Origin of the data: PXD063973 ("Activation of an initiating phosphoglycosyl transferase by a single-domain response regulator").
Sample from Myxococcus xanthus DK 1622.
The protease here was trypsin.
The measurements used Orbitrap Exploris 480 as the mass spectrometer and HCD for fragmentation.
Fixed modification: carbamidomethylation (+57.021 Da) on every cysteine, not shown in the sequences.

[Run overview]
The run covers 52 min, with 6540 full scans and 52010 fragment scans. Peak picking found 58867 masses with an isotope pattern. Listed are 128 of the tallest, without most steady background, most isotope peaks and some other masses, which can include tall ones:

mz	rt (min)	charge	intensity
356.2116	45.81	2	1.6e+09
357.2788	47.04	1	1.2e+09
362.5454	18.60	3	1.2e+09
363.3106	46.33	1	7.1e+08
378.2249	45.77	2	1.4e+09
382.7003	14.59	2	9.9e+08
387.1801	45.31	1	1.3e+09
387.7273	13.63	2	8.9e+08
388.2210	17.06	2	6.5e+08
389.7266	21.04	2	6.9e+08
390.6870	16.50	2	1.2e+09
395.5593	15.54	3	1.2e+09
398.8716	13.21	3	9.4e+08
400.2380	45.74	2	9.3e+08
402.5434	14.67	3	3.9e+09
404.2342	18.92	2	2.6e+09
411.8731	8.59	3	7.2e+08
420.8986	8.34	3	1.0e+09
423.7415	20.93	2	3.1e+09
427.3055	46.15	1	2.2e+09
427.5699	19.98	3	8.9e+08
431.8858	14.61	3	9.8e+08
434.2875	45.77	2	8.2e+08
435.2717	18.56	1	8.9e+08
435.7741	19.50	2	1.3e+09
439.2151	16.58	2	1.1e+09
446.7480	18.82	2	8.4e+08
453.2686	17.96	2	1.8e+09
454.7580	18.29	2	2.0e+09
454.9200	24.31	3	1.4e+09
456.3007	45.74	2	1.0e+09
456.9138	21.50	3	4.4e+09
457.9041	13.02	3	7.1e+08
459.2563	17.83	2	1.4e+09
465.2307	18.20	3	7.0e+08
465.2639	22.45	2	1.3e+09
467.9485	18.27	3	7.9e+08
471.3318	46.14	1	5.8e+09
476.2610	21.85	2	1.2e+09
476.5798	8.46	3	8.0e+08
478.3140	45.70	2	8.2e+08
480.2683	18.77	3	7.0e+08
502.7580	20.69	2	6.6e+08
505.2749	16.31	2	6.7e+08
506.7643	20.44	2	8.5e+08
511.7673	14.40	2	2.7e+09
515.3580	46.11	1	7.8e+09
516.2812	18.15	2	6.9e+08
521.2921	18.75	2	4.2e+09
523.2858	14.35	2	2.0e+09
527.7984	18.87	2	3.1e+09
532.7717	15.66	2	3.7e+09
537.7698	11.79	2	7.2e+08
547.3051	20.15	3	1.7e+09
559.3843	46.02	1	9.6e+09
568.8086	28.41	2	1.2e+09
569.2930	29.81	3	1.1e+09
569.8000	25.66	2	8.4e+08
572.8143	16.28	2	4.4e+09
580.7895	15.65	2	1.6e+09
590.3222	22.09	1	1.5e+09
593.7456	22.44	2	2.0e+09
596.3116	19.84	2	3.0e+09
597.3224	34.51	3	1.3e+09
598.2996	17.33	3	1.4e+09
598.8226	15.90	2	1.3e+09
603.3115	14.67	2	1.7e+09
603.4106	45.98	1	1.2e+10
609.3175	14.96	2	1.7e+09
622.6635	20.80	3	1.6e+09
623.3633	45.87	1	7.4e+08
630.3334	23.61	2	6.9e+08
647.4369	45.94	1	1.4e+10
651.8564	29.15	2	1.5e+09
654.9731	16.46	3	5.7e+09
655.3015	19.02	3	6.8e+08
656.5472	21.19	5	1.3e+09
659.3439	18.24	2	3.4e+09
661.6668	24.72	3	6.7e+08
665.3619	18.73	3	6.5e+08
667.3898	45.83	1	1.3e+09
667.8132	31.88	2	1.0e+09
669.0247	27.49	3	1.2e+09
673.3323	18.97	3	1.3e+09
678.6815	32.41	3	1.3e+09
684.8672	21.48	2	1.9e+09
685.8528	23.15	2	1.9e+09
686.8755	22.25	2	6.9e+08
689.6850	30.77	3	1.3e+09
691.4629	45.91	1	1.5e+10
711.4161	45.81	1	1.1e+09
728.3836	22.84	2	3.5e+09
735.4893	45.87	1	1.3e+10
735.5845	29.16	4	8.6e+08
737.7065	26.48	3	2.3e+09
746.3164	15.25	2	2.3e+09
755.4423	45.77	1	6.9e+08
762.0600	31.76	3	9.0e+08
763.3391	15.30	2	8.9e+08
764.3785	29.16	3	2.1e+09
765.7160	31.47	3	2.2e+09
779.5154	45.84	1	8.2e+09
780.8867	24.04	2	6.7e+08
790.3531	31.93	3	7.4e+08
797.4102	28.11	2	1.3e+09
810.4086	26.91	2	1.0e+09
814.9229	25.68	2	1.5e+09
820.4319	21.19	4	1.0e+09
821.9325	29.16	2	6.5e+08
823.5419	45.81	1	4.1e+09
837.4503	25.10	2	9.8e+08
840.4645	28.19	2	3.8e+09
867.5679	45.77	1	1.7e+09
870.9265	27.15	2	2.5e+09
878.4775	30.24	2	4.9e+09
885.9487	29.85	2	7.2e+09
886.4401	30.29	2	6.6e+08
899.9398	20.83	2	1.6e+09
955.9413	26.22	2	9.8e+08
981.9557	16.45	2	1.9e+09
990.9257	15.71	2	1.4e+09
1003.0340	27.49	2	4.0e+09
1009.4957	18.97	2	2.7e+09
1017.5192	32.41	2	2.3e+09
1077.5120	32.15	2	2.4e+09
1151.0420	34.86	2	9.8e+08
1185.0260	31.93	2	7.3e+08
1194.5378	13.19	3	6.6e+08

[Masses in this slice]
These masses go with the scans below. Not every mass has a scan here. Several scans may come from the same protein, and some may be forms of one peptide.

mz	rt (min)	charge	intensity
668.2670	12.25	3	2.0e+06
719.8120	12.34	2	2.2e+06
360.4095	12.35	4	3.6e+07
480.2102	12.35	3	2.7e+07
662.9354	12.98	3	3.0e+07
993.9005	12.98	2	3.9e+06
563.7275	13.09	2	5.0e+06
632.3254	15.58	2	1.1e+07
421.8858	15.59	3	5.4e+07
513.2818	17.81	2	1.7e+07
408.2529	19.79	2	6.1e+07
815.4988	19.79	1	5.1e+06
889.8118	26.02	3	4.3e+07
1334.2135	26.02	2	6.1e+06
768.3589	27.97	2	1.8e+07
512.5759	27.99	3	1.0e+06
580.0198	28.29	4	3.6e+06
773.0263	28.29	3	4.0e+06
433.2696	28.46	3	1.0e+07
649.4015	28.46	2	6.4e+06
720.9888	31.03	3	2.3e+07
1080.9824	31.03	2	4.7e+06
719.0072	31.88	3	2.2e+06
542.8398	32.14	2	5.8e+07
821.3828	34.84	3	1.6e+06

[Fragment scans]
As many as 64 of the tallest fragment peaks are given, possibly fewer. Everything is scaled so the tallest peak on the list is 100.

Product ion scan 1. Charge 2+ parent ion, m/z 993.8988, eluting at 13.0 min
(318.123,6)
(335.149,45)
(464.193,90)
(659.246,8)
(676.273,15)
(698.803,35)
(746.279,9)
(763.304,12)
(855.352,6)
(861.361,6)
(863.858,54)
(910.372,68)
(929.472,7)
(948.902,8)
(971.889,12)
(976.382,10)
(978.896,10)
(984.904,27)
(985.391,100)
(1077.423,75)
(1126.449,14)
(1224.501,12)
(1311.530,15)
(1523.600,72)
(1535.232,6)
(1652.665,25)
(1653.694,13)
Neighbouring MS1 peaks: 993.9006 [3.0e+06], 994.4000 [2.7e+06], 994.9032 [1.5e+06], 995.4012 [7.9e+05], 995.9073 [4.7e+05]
Candidates:
- MESNENRTDFSPDECR (secure, 99%)
From: oxoglutarate dehydrogenase (succinyl-transferring) (sucA, Q1CZK3)
Assignments:
335.149  y2 +CR
464.193  y3 +E
676.273  y5 +PD
763.304  y6 +S
910.372  y7 +F
1126.449  y9 +TD
698.803  y11++ +NR
863.858  y14++ +SNE
861.361  b7
1077.423  b9 +TD
1224.501  b10 +F
1311.530  b11 +S
1523.600  b13 +PD
1652.665  b14 +E
318.123  y2-NH3
659.246  y5-NH3
746.279  y6-NH3
855.352  y14-NH3++
984.904  precursor-H2O++
985.391  precursor-NH3++

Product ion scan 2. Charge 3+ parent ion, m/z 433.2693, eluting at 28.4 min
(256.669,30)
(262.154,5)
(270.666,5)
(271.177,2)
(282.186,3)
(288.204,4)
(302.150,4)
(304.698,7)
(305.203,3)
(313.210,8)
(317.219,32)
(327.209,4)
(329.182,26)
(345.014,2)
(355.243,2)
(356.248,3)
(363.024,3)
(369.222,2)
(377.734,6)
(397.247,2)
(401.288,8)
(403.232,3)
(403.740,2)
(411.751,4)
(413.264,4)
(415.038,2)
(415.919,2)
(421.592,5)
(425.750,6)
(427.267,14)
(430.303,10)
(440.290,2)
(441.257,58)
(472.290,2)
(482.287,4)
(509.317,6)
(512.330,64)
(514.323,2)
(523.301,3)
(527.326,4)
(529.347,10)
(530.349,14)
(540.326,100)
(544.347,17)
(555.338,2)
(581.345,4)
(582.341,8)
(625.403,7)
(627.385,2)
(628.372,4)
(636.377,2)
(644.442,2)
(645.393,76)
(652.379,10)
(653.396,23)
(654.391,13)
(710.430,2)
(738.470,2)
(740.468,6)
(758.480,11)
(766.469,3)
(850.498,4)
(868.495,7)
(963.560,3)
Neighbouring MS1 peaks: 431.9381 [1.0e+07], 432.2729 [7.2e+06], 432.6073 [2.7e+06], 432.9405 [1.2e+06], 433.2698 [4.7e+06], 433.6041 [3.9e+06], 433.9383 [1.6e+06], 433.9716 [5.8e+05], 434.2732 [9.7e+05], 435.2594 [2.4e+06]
Candidates:
- GRLNVLTNILGK (secure, 99%)
From: oxoglutarate dehydrogenase (succinyl-transferring) (sucA, Q1CZK3)
Assignments:
317.219  y3 +LGK
430.303  y4 +I
544.347  y5 +N
645.393  y6 +T
758.480  y7 +L
441.257  b4
540.326  b5 +V
270.666  b5++
377.734  b7++ +LT
868.495  b8 +N
627.385  y6-H2O
628.372  y6-NH3
740.468  y7-H2O
523.301  b5-NH3
262.154  b5-NH3++
636.377  b6-NH3
369.222  b7-NH3++
850.498  b8-H2O
425.750  b8-H2O++
482.287  b9-H2O++
413.264  a4
512.330  a5
427.267  precursor-H2O+++
329.182  LTN internal
440.290  LNVL internal
Likely interfering peptide: VRVPEALQLLR, charge 3, m/z 431.94; its peaks: y2 288.204, b3 355.243, y3 401.288, y4 529.347, b5 581.345, b6 652.379

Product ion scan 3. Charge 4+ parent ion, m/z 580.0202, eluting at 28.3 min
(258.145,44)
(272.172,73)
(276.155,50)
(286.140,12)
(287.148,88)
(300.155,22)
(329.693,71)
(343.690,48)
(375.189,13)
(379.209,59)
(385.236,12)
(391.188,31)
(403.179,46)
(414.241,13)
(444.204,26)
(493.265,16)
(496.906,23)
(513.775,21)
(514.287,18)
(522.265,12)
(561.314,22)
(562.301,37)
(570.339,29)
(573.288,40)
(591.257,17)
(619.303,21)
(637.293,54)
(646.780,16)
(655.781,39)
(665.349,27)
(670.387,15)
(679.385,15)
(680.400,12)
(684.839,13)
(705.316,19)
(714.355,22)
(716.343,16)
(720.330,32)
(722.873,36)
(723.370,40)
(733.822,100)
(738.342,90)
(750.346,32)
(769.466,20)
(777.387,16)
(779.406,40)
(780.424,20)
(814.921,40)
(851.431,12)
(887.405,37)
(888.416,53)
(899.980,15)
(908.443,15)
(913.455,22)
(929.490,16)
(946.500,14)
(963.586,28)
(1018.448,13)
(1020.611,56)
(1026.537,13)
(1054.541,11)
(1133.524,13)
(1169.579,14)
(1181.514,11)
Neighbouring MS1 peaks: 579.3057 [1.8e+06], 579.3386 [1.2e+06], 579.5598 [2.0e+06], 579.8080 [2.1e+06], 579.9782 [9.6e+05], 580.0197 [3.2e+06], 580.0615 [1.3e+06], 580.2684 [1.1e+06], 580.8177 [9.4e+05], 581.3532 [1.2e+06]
Candidates:
- RTYTDTIGVEYMHMLDSER (secure, 99%)
From: oxoglutarate dehydrogenase (succinyl-transferring) (sucA, Q1CZK3)
Assignments:
391.188  y3 +SER
619.303  y5 +LD
750.346  y6 +M
887.405  y7 +H
444.204  y7++
1018.448  y8 +M
1181.514  y9 +Y
591.257  y9++
655.781  y10++ +E
705.316  y11++ +V
733.822  y12++ +G
522.265  b4
637.293  b5 +D
738.342  b6 +T
851.431  b7 +I
908.443  b8 +G
646.780  y10-H2O++
720.330  b6-H2O
286.140  GVE internal

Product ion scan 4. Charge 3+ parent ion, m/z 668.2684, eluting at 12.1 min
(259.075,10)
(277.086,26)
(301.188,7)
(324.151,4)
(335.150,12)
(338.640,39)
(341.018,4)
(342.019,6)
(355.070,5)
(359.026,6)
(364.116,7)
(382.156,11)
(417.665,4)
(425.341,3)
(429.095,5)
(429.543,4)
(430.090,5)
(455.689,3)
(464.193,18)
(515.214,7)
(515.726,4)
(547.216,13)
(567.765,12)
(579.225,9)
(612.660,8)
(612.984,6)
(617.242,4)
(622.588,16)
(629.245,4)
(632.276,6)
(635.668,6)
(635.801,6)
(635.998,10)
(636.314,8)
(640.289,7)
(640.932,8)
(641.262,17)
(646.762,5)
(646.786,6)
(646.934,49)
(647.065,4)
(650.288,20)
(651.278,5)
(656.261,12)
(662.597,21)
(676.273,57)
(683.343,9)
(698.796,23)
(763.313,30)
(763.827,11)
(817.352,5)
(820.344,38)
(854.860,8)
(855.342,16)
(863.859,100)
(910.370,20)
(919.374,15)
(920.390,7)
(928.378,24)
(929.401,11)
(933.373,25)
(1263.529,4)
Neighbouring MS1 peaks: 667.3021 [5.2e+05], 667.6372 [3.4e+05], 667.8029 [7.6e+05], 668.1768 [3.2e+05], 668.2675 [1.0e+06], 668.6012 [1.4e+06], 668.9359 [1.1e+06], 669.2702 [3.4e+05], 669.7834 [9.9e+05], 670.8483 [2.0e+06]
Against scan 1, this peptide measures about 16.00 Da heavier. Recurring here: scan 1's y2, y3, y5, y6, y7, y11++ and y14++.
Candidates:
- M[Oxidation]ESNENRTDFSPDECR (secure, 99%)
From: oxoglutarate dehydrogenase (succinyl-transferring) (sucA, Q1CZK3)
Assignments:
335.150  y2 +CR
464.193  y3 +E
579.225  y4 +D
676.273  y5 +P
338.640  y5++
763.313  y6 +S
382.156  y6++
910.370  y7 +F
455.689  y7++
698.796  y11++
820.344  y13++ +NE
863.859  y14++ +S
928.378  y15++ +E
277.086  b2 +M[Oxidation]E
364.116  b3 +S
547.216  b9++
854.860  y14-H2O++
855.342  y14-NH3++
919.374  y15-H2O++
259.075  b2-H2O
1263.529  b11-CH4SO
646.934  precursor-CH4SO+++
662.597  precursor-NH3+++

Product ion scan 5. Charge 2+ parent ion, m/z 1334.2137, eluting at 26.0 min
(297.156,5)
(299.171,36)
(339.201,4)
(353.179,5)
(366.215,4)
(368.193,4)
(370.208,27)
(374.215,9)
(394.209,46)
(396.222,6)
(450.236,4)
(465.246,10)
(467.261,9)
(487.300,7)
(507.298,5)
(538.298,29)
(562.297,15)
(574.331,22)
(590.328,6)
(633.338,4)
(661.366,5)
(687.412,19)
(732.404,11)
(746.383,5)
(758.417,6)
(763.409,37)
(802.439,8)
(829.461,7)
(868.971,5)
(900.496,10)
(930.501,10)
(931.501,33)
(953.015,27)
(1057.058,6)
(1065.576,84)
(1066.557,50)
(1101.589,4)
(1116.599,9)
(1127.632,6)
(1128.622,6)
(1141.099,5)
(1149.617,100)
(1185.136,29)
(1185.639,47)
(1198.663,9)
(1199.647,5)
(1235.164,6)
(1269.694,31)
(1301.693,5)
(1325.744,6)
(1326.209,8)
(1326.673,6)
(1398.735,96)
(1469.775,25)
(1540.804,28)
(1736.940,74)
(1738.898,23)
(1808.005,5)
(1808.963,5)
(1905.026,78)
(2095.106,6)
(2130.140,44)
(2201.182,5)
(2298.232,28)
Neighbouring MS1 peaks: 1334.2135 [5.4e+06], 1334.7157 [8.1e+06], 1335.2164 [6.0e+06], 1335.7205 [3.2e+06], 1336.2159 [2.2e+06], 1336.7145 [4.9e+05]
Candidates:
- AQVAPAPQPAPVAAPGQSVQDISLQAR (secure, 99%)
From: oxoglutarate dehydrogenase (succinyl-transferring) (sucA, Q1CZK3)
Assignments:
374.215  y3 +QAR
487.300  y4 +L
574.331  y5 +S
687.412  y6 +I
802.439  y7 +D
930.501  y8 +Q
1116.599  y10 +SV
1301.693  y12 +GQ
1398.735  y13 +P
1469.775  y14 +A
1540.804  y15 +A
1736.940  y17 +PV
868.971  y17++
1905.026  y19 +PA
953.015  y19++
2130.140  y21 +PQ
1065.576  y21++
2201.182  y22 +A
2298.232  y23 +P
1149.617  y23++
1185.136  y24++ +A
299.171  b3 +AQV
370.208  b4 +A
467.261  b5 +P
538.298  b6 +A
763.409  b8 +PQ
931.501  b10 +PA
1127.632  b12 +PV
1198.663  b13 +A
1269.694  b14 +A
1057.058  y21-NH3++
1141.099  y23-NH3++
353.179  b4-NH3
450.236  b5-NH3
746.383  b8-NH3
297.156  APQ internal
339.201  VAPA internal
394.209  PAPQ internal
396.222  QVAP internal
562.297  PAPQPA internal
590.328  PQPAPV internal
1185.639  y24++ M+1

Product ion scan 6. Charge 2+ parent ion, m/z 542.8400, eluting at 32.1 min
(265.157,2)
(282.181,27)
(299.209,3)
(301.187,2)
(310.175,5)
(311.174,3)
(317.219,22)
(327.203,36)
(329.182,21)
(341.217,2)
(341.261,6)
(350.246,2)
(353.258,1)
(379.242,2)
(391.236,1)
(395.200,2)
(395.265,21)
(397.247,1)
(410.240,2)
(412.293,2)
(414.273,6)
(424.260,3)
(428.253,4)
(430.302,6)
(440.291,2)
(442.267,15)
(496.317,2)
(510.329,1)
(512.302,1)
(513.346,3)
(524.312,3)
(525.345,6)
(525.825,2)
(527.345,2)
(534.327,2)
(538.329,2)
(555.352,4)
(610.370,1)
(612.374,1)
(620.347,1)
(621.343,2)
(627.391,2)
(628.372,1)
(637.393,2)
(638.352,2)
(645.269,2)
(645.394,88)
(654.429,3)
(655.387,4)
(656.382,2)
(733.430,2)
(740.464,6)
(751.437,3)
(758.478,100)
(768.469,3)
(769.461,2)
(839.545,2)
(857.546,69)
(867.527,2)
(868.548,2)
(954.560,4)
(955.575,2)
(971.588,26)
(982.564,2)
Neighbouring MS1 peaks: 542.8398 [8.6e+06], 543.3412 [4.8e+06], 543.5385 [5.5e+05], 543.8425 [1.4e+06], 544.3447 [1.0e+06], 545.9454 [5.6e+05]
Against scan 2, this peptide measures about 213.12 Da lighter. Recurring here: that scan's y3, y4, y6 and y7. Moved by the same mass: scan 2's b5 to 327.203 (b3 here).
Candidates:
- LNVLTNILGK (secure, 99%)
From: oxoglutarate dehydrogenase (succinyl-transferring) (sucA, Q1CZK3)
Assignments:
317.219  y3 +LGK
430.302  y4 +I
645.394  y6 +TN
758.478  y7 +L
857.546  y8 +V
971.588  y9 +N
327.203  b3 +LNV
440.291  b4 +L
768.469  b7 +TNI
412.293  y4-H2O
628.372  y6-NH3
740.464  y7-H2O
954.560  y9-NH3
310.175  b3-NH3
524.312  b5-NH3
638.352  b6-NH3
751.437  b7-NH3
299.209  a3
534.327  precursor-NH3++
311.174  LTN-H2O internal
329.182  LTN internal
341.217  NIL internal
428.253  NVLT internal
442.267  LTNI internal

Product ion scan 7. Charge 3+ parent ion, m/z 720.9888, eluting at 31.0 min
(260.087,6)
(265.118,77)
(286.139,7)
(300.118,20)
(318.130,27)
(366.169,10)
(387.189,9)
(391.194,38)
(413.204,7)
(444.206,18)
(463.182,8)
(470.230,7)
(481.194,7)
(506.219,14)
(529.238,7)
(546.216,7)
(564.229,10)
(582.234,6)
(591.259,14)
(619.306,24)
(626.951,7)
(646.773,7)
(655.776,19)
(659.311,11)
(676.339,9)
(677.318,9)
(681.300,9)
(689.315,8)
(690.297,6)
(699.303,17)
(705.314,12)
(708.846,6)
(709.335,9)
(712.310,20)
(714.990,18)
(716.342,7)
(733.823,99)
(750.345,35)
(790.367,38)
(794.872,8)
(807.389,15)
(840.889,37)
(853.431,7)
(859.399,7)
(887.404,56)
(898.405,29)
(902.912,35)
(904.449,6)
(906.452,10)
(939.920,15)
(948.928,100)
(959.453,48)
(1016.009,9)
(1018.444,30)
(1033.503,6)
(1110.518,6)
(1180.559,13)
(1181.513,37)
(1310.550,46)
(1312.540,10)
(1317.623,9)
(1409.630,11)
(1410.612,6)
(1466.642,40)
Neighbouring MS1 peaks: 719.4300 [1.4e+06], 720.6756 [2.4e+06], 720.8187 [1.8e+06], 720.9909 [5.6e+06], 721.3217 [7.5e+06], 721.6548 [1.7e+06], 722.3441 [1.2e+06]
Compared with scan 3, the neutral mass is about 156.11 Da lighter. Shared peaks include scan 3's y7, y7++, y8, y9, y9++, y10++, y11++ and y12++. Shifted by that mass: that scan's b5 to 481.194 (b4 here).
Candidates:
- TYTDTIGVEYMHMLDSER (secure, 99%)
From: oxoglutarate dehydrogenase (succinyl-transferring) (sucA, Q1CZK3)
Assignments:
391.194  y3 +SER
506.219  y4 +D
619.306  y5 +L
750.345  y6 +M
887.404  y7 +H
444.206  y7++
1018.444  y8 +M
1181.513  y9 +Y
591.259  y9++
1310.550  y10 +E
655.776  y10++
1409.630  y11 +V
705.314  y11++
1466.642  y12 +G
733.823  y12++
790.367  y13++ +I
840.889  y14++ +T
898.405  y15++ +D
948.928  y16++ +T
265.118  b2 +TY
366.169  b3 +T
481.194  b4 +D
646.773  y10-H2O++
939.920  y16-H2O++
463.182  b4-H2O
564.229  b5-H2O
677.318  b6-H2O
714.990  precursor-H2O+++
286.139  GVE internal
300.118  TDT-H2O internal
318.130  TDT internal
387.189  DTIG internal
Likely interfering peptide: GSDAGM[Oxidation]VMAELMGR, charge 2, m/z 720.82; its peaks: b3 260.087, y7 807.389, y8 906.452, y10 1110.518

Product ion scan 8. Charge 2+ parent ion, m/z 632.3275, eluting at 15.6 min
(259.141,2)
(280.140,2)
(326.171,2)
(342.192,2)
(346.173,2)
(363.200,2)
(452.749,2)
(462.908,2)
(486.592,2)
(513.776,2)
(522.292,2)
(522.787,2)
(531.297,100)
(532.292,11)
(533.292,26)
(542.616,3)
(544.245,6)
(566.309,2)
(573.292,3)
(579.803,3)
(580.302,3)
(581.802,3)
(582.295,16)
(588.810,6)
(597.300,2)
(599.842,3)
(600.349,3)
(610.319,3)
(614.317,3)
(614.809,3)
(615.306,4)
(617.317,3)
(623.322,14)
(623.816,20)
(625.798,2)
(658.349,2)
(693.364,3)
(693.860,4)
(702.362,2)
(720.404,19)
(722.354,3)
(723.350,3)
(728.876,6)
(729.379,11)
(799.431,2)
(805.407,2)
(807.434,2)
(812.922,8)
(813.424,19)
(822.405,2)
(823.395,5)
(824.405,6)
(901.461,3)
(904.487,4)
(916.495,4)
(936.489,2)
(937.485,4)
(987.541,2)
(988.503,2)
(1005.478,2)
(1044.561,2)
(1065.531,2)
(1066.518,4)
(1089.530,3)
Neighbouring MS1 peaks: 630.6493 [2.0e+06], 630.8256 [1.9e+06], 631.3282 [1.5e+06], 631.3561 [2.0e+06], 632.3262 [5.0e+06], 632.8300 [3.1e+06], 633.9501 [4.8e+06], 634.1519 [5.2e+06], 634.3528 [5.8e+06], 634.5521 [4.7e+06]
Candidates:
- SN[Deamidated]GAGRPIFSTR (secure, 99%)
From: oxoglutarate dehydrogenase (succinyl-transferring) (sucA, Q1CZK3)
Assignments:
363.200  y3 +STR
720.404  y6 +PIF
531.297  y10++
588.810  y11++ +N[Deamidated]
544.245  b6
901.461  b9 +PIF
1089.530  b11 +ST
259.141  y2-NH3
346.173  y3-NH3
916.495  y8-NH3
987.541  y9-NH3
1044.561  y10-NH3
522.292  y10-H2O++
522.787  y10-NH3++
579.803  y11-H2O++
580.302  y11-NH3++
623.322  precursor-H2O++
623.816  precursor-NH3++
342.192  GAGR internal

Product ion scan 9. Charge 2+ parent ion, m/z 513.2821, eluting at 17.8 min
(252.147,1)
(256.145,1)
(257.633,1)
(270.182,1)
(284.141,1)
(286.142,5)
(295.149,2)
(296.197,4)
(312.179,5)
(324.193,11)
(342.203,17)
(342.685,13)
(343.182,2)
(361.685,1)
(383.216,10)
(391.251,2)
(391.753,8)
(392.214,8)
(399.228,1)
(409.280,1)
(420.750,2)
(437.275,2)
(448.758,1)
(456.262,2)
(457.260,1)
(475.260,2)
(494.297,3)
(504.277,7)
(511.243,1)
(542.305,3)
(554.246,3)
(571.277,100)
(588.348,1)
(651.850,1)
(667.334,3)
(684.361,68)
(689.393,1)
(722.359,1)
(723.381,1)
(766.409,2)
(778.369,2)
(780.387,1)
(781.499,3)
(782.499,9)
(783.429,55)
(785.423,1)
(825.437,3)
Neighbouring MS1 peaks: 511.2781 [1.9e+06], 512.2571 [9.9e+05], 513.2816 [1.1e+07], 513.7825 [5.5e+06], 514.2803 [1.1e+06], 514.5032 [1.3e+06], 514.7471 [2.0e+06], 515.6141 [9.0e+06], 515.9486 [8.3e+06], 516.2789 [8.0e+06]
Candidates:
- EIVIGMAHR (secure, 99%)
From: oxoglutarate dehydrogenase (succinyl-transferring) (sucA, Q1CZK3)
Assignments:
312.179  y2 +HR
383.216  y3 +A
257.633  y4++ +M
571.277  y5 +G
286.142  y5++
684.361  y6 +I
342.685  y6++
783.429  y7 +V
392.214  y7++
448.758  y8++ +I
342.203  b3 +EIV
295.149  y2-NH3
554.246  y5-NH3
667.334  y6-NH3
766.409  y7-NH3
324.193  b3-H2O
437.275  b4-H2O
494.297  b5-H2O
504.277  precursor-H2O++
270.182  VIG internal

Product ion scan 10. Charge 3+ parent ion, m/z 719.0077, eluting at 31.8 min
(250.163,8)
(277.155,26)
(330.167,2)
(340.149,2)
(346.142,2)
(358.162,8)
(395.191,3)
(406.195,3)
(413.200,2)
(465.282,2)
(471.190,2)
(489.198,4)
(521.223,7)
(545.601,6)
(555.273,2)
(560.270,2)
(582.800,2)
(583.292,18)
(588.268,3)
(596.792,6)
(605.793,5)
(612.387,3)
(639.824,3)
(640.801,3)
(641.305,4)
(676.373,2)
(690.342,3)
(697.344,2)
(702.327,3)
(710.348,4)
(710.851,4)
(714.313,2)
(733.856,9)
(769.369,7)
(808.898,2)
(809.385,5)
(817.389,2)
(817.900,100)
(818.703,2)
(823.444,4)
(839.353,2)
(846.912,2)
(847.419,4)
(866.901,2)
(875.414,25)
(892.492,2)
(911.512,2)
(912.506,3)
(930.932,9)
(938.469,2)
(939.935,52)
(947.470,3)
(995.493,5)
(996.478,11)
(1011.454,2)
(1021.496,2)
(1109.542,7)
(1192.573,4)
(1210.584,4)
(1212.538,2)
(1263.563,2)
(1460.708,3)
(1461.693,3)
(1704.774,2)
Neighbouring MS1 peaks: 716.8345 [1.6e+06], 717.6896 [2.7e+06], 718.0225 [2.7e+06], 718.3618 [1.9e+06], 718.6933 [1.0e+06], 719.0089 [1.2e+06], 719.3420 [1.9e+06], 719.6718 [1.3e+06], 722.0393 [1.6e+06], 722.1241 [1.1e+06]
Candidates:
- YLEDPASVDASWREVFDR (secure, 99%)
From: oxoglutarate dehydrogenase (succinyl-transferring) (sucA, Q1CZK3)
Assignments:
583.292  y9++
640.801  y10++ +D
690.342  y11++ +V
733.856  y12++ +S
769.369  y13++ +A
817.900  y14++ +P
939.935  y16++ +ED
996.478  y17++ +L
277.155  b2 +YL
406.195  b3 +E
521.223  b4 +D
875.414  b8
1263.563  y10-NH3
808.898  y14-H2O++
809.385  y14-NH3++
866.901  y15-NH3++
930.932  y16-H2O++
847.419  a8
340.149  LED-H2O internal
358.162  LED internal
641.305  y10++ M+1

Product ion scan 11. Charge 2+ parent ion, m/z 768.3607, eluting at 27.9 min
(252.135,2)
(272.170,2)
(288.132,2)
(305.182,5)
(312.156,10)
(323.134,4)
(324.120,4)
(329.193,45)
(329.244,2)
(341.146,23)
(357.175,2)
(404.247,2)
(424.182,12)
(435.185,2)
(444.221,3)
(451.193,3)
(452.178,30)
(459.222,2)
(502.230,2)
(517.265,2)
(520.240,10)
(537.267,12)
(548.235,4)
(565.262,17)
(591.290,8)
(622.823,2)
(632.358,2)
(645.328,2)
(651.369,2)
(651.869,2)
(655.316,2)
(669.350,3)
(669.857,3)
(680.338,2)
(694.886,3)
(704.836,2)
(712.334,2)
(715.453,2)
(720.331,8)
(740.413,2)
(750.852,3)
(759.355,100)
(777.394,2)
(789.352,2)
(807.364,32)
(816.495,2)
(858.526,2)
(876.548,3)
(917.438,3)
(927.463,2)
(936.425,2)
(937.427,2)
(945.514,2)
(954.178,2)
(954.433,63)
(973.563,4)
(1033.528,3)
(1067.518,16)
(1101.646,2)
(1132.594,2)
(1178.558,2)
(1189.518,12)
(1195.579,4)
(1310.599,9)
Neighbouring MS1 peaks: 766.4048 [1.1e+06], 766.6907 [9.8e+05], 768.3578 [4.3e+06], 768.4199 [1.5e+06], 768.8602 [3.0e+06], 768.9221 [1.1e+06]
Candidates:
- QPDQIFSEFDGPR (secure, 99%)
From: oxoglutarate dehydrogenase (succinyl-transferring) (sucA, Q1CZK3)
Assignments:
272.170  y2 +PR
329.193  y3 +G
444.221  y4 +D
591.290  y5 +F
720.331  y6 +E
807.364  y7 +S
954.433  y8 +F
1067.518  y9 +I
1195.579  y10 +Q
1310.599  y11 +D
341.146  b3 +QPD
789.352  y7-H2O
936.425  y8-H2O
1178.558  y10-NH3
323.134  b3-H2O
324.120  b3-NH3
451.193  b4-H2O
452.178  b4-NH3
565.262  b5-NH3
712.334  b6-NH3
1189.518  b10-H2O
759.355  precursor-H2O++
357.175  DQI internal
937.427  y8-H2O M+1
Likely interfering peptide: FSAEKDLIEVVASK, charge 2, m/z 768.42; its peaks: y3 305.182, b4 435.185, y6 632.358, y8 858.526, y9 973.563, b9 1033.528, y10 1101.646, b10 1132.594

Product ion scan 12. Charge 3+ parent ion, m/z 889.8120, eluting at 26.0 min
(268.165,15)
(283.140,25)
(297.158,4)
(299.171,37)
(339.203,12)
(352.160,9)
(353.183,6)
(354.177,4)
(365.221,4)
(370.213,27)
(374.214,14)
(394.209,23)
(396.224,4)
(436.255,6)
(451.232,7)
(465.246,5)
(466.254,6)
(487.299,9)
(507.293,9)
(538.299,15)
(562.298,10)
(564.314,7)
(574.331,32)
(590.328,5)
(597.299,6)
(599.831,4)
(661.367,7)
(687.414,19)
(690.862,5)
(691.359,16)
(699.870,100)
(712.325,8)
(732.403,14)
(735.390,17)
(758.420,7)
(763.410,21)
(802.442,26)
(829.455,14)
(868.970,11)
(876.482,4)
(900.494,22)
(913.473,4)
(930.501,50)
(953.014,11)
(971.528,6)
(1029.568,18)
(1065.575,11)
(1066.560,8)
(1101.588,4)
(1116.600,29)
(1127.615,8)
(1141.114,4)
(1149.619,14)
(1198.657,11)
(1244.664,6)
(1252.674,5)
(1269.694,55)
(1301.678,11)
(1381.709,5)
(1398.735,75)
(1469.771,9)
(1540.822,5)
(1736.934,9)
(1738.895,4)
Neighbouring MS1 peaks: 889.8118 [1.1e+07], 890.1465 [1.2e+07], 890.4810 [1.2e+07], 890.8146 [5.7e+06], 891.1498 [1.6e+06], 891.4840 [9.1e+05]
Same neutral mass as scan 5, at another charge and at about the same time. Recurring here: scan 5's y12, y13, y14, y17, y17++, y19++, y21++ and y23++.
Candidates:
- AQVAPAPQPAPVAAPGQSVQDISLQAR (secure, 99%)
From: oxoglutarate dehydrogenase (succinyl-transferring) (sucA, Q1CZK3)
Assignments:
374.214  y3 +QAR
487.299  y4 +L
574.331  y5 +S
687.414  y6 +I
802.442  y7 +D
930.501  y8 +Q
1029.568  y9 +V
1116.600  y10 +S
1244.664  y11 +Q
1301.678  y12 +G
1398.735  y13 +P
699.870  y13++
1469.771  y14 +A
735.390  y14++
1736.934  y17 +PVA
868.970  y17++
953.014  y19++ +PA
1065.575  y21++ +PQ
1149.619  y23++ +PA
299.171  b3 +AQV
538.299  b6 +APA
763.410  b8 +PQ
1127.615  b12
1198.657  b13 +A
1269.694  b14 +A
1381.709  y13-NH3
690.862  y13-H2O++
691.359  y13-NH3++
353.183  b4-NH3
1252.674  b14-NH3
268.165  VAP internal
283.140  PGQ internal
297.158  APQ internal
339.203  VAPA internal
354.177  APGQ internal
365.221  PAPV internal
394.209  PAPQ internal
396.224  QVAP internal
436.255  PAPVA internal
507.293  PAPVAA internal
562.298  PAPQPA internal
590.328  PQPAPV internal
597.299  PGQSVQ internal

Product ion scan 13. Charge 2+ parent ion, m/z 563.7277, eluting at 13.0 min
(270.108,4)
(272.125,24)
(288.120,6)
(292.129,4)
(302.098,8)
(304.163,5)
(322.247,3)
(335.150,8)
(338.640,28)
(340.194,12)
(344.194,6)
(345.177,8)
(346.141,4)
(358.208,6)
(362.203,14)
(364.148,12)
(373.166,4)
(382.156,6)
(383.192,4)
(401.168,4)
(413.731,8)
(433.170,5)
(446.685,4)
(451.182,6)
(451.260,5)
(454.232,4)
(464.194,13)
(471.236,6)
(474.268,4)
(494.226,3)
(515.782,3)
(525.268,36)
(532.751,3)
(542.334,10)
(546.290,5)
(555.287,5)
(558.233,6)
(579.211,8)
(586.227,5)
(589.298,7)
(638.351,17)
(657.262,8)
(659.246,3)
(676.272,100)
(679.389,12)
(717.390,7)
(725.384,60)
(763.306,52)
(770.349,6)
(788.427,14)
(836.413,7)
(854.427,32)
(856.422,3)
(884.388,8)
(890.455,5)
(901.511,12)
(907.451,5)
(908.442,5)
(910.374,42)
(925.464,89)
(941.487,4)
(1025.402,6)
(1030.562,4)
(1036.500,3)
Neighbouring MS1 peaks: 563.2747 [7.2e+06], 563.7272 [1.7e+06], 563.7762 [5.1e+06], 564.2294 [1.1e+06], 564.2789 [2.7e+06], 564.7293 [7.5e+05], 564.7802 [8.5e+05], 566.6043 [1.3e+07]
Relative to scan 1, this peptide measures about 860.34 Da lighter. Shared peaks include scan 1's y2, y3, y5, y6 and y7. Shifted by that mass: scan 1's b11 to 451.182 (b4 here).
Candidates:
- TDFSPDECR (secure, 99%)
From: oxoglutarate dehydrogenase (succinyl-transferring) (sucA, Q1CZK3)
Assignments:
335.150  y2 +CR
464.194  y3 +E
676.272  y5 +PD
338.640  y5++
763.306  y6 +S
382.156  y6++
910.374  y7 +F
1025.402  y8 +D
364.148  b3 +TDF
451.182  b4 +S
659.246  y5-NH3
446.685  y7-H2O++
346.141  b3-H2O
433.170  b4-H2O
Likely interfering peptide: AEAESLYQSK, charge 2, m/z 563.28; its peaks: b3 272.125, y3 362.203, b4 401.168, y4 525.268, y5 638.351, y6 725.384, y7 854.427, y8 925.464

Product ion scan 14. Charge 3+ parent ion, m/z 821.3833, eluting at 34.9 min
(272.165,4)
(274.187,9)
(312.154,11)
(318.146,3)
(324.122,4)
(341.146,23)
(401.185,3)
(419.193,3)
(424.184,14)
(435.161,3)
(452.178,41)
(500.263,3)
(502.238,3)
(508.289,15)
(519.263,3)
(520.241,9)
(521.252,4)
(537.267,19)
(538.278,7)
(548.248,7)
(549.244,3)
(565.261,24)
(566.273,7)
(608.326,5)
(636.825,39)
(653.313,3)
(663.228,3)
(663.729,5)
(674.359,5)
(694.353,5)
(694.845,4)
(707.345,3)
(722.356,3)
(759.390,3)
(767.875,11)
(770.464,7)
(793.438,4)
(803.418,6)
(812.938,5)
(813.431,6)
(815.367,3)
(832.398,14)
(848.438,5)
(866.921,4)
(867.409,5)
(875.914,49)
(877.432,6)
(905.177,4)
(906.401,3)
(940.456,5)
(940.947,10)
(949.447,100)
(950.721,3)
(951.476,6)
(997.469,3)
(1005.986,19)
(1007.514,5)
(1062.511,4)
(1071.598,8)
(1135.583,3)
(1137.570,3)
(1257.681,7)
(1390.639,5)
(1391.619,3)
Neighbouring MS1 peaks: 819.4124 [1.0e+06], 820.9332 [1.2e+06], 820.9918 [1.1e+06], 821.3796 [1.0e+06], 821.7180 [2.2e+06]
Candidates:
- [Gln->pyro-Glu]-QPDQIFSEFDGPRNPQDYLGR (secure, 99%)
From: oxoglutarate dehydrogenase (succinyl-transferring) (sucA, Q1CZK3)
Assignments:
508.289  y4
848.438  y7 +PQD
608.326  y10++ +PRN
636.825  y11++ +G
694.353  y12++ +D
767.875  y13++ +F
832.398  y14++ +E
875.914  y15++ +S
949.447  y16++ +F
1005.986  y17++ +I
324.122  b3 +[Gln->pyro-Glu]-QPD
452.178  b4 +Q
565.261  b5 +I
866.921  y15-H2O++
867.409  y15-NH3++
940.456  y16-H2O++
940.947  y16-NH3++
997.469  y17-NH3++
424.184  a4
537.267  a5
815.367  precursor-H2O+++
341.146  PDQ internal
520.241  QDYL internal

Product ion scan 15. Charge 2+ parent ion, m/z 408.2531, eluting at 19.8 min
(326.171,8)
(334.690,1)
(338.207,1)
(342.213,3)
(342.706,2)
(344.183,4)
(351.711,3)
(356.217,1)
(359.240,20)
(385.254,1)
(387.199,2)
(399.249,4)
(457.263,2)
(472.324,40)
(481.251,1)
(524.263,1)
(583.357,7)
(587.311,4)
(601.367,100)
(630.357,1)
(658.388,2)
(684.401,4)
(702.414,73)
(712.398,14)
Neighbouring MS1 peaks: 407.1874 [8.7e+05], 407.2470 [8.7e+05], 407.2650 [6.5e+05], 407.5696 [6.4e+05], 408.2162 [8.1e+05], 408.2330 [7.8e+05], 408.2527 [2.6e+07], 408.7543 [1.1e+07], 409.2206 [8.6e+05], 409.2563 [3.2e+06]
Candidates:
- LTELLAR (secure, 98%)
From: oxoglutarate dehydrogenase (succinyl-transferring) (sucA, Q1CZK3)
Assignments:
359.240  y3 +LAR
472.324  y4 +L
601.367  y5 +E
702.414  y6 +T
351.711  y6++
344.183  b3 +LTE
457.263  b4 +L
342.213  y3-NH3
583.357  y5-H2O
684.401  y6-H2O
342.706  y6-H2O++
326.171  b3-H2O
399.249  precursor-H2O++
338.207  ELL-H2O internal
356.217  ELL internal

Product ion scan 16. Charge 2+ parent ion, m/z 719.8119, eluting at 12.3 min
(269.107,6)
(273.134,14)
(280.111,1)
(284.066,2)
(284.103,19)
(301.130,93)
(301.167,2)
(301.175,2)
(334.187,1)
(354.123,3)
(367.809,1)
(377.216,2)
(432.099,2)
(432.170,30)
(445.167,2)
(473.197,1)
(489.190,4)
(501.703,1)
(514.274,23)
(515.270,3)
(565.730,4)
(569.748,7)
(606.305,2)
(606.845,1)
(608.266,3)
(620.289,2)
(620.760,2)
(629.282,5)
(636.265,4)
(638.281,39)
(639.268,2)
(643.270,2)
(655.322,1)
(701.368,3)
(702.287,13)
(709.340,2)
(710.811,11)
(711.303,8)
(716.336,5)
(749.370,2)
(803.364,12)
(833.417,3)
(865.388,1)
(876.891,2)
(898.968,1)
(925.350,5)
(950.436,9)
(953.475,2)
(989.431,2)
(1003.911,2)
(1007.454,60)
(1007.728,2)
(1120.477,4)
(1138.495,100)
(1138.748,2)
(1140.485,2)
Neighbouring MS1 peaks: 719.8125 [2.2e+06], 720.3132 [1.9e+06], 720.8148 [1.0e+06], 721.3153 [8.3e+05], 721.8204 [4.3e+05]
Candidates:
- YHMGFSSDHTTR (secure, 99%)
From: oxoglutarate dehydrogenase (succinyl-transferring) (sucA, Q1CZK3)
Assignments:
377.216  y3 +TTR
514.274  y4 +H
716.336  y6 +SD
803.364  y7 +S
950.436  y8 +F
1007.454  y9 +G
1138.495  y10 +M
569.748  y10++
638.281  y11++ +H
301.130  b2 +YH
432.170  b3 +M
489.190  b4 +G
636.265  b5 +F
925.350  b8 +SSD
1120.477  y10-H2O
629.282  y11-H2O++
273.134  a2
608.266  a5
710.811  precursor-H2O++
711.303  precursor-NH3++
269.107  HM internal
473.197  HMGF internal

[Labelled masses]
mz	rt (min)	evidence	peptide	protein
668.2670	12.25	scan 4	M[Oxidation]ESNENRTDFSPDECR	sucA
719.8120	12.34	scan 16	YHMGFSSDHTTR	sucA
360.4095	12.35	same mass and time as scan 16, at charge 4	YHMGFSSDHTTR	sucA
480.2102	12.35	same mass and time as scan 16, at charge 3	YHMGFSSDHTTR	sucA
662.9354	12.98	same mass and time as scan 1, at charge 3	MESNENRTDFSPDECR	sucA
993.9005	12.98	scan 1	MESNENRTDFSPDECR	sucA
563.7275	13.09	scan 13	TDFSPDECR	sucA
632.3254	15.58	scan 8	SN[Deamidated]GAGRPIFSTR	sucA
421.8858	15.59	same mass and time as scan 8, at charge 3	SN[Deamidated]GAGRPIFSTR	sucA
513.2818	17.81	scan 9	EIVIGMAHR	sucA
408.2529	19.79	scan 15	LTELLAR	sucA
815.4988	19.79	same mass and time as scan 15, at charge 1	LTELLAR	sucA
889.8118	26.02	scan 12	AQVAPAPQPAPVAAPGQSVQDISLQAR	sucA
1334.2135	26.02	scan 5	AQVAPAPQPAPVAAPGQSVQDISLQAR	sucA
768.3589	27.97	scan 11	QPDQIFSEFDGPR	sucA
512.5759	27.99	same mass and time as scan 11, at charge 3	QPDQIFSEFDGPR	sucA
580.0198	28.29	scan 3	RTYTDTIGVEYMHMLDSER	sucA
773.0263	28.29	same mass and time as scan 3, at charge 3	RTYTDTIGVEYMHMLDSER	sucA
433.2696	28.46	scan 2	GRLNVLTNILGK	sucA
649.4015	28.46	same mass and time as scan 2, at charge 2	GRLNVLTNILGK	sucA
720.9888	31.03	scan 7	TYTDTIGVEYMHMLDSER	sucA
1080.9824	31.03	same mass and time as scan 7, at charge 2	TYTDTIGVEYMHMLDSER	sucA
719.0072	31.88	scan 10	YLEDPASVDASWREVFDR	sucA
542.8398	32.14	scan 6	LNVLTNILGK	sucA
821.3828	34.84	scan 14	[Gln->pyro-Glu]-QPDQIFSEFDGPRNPQDYLGR	sucA

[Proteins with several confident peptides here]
- Scans 1, 2, 3, 4, 5, 6, 7, 8, 9, 10, 11, 12, 13, 14, 15 and 16: 14 peptides of oxoglutarate dehydrogenase (succinyl-transferring) (sucA, Q1CZK3). These scans cover residues 24-53, 75-101, 165-171, 174-192, 200-215, 267-308 and 313-324 of its 963 residues.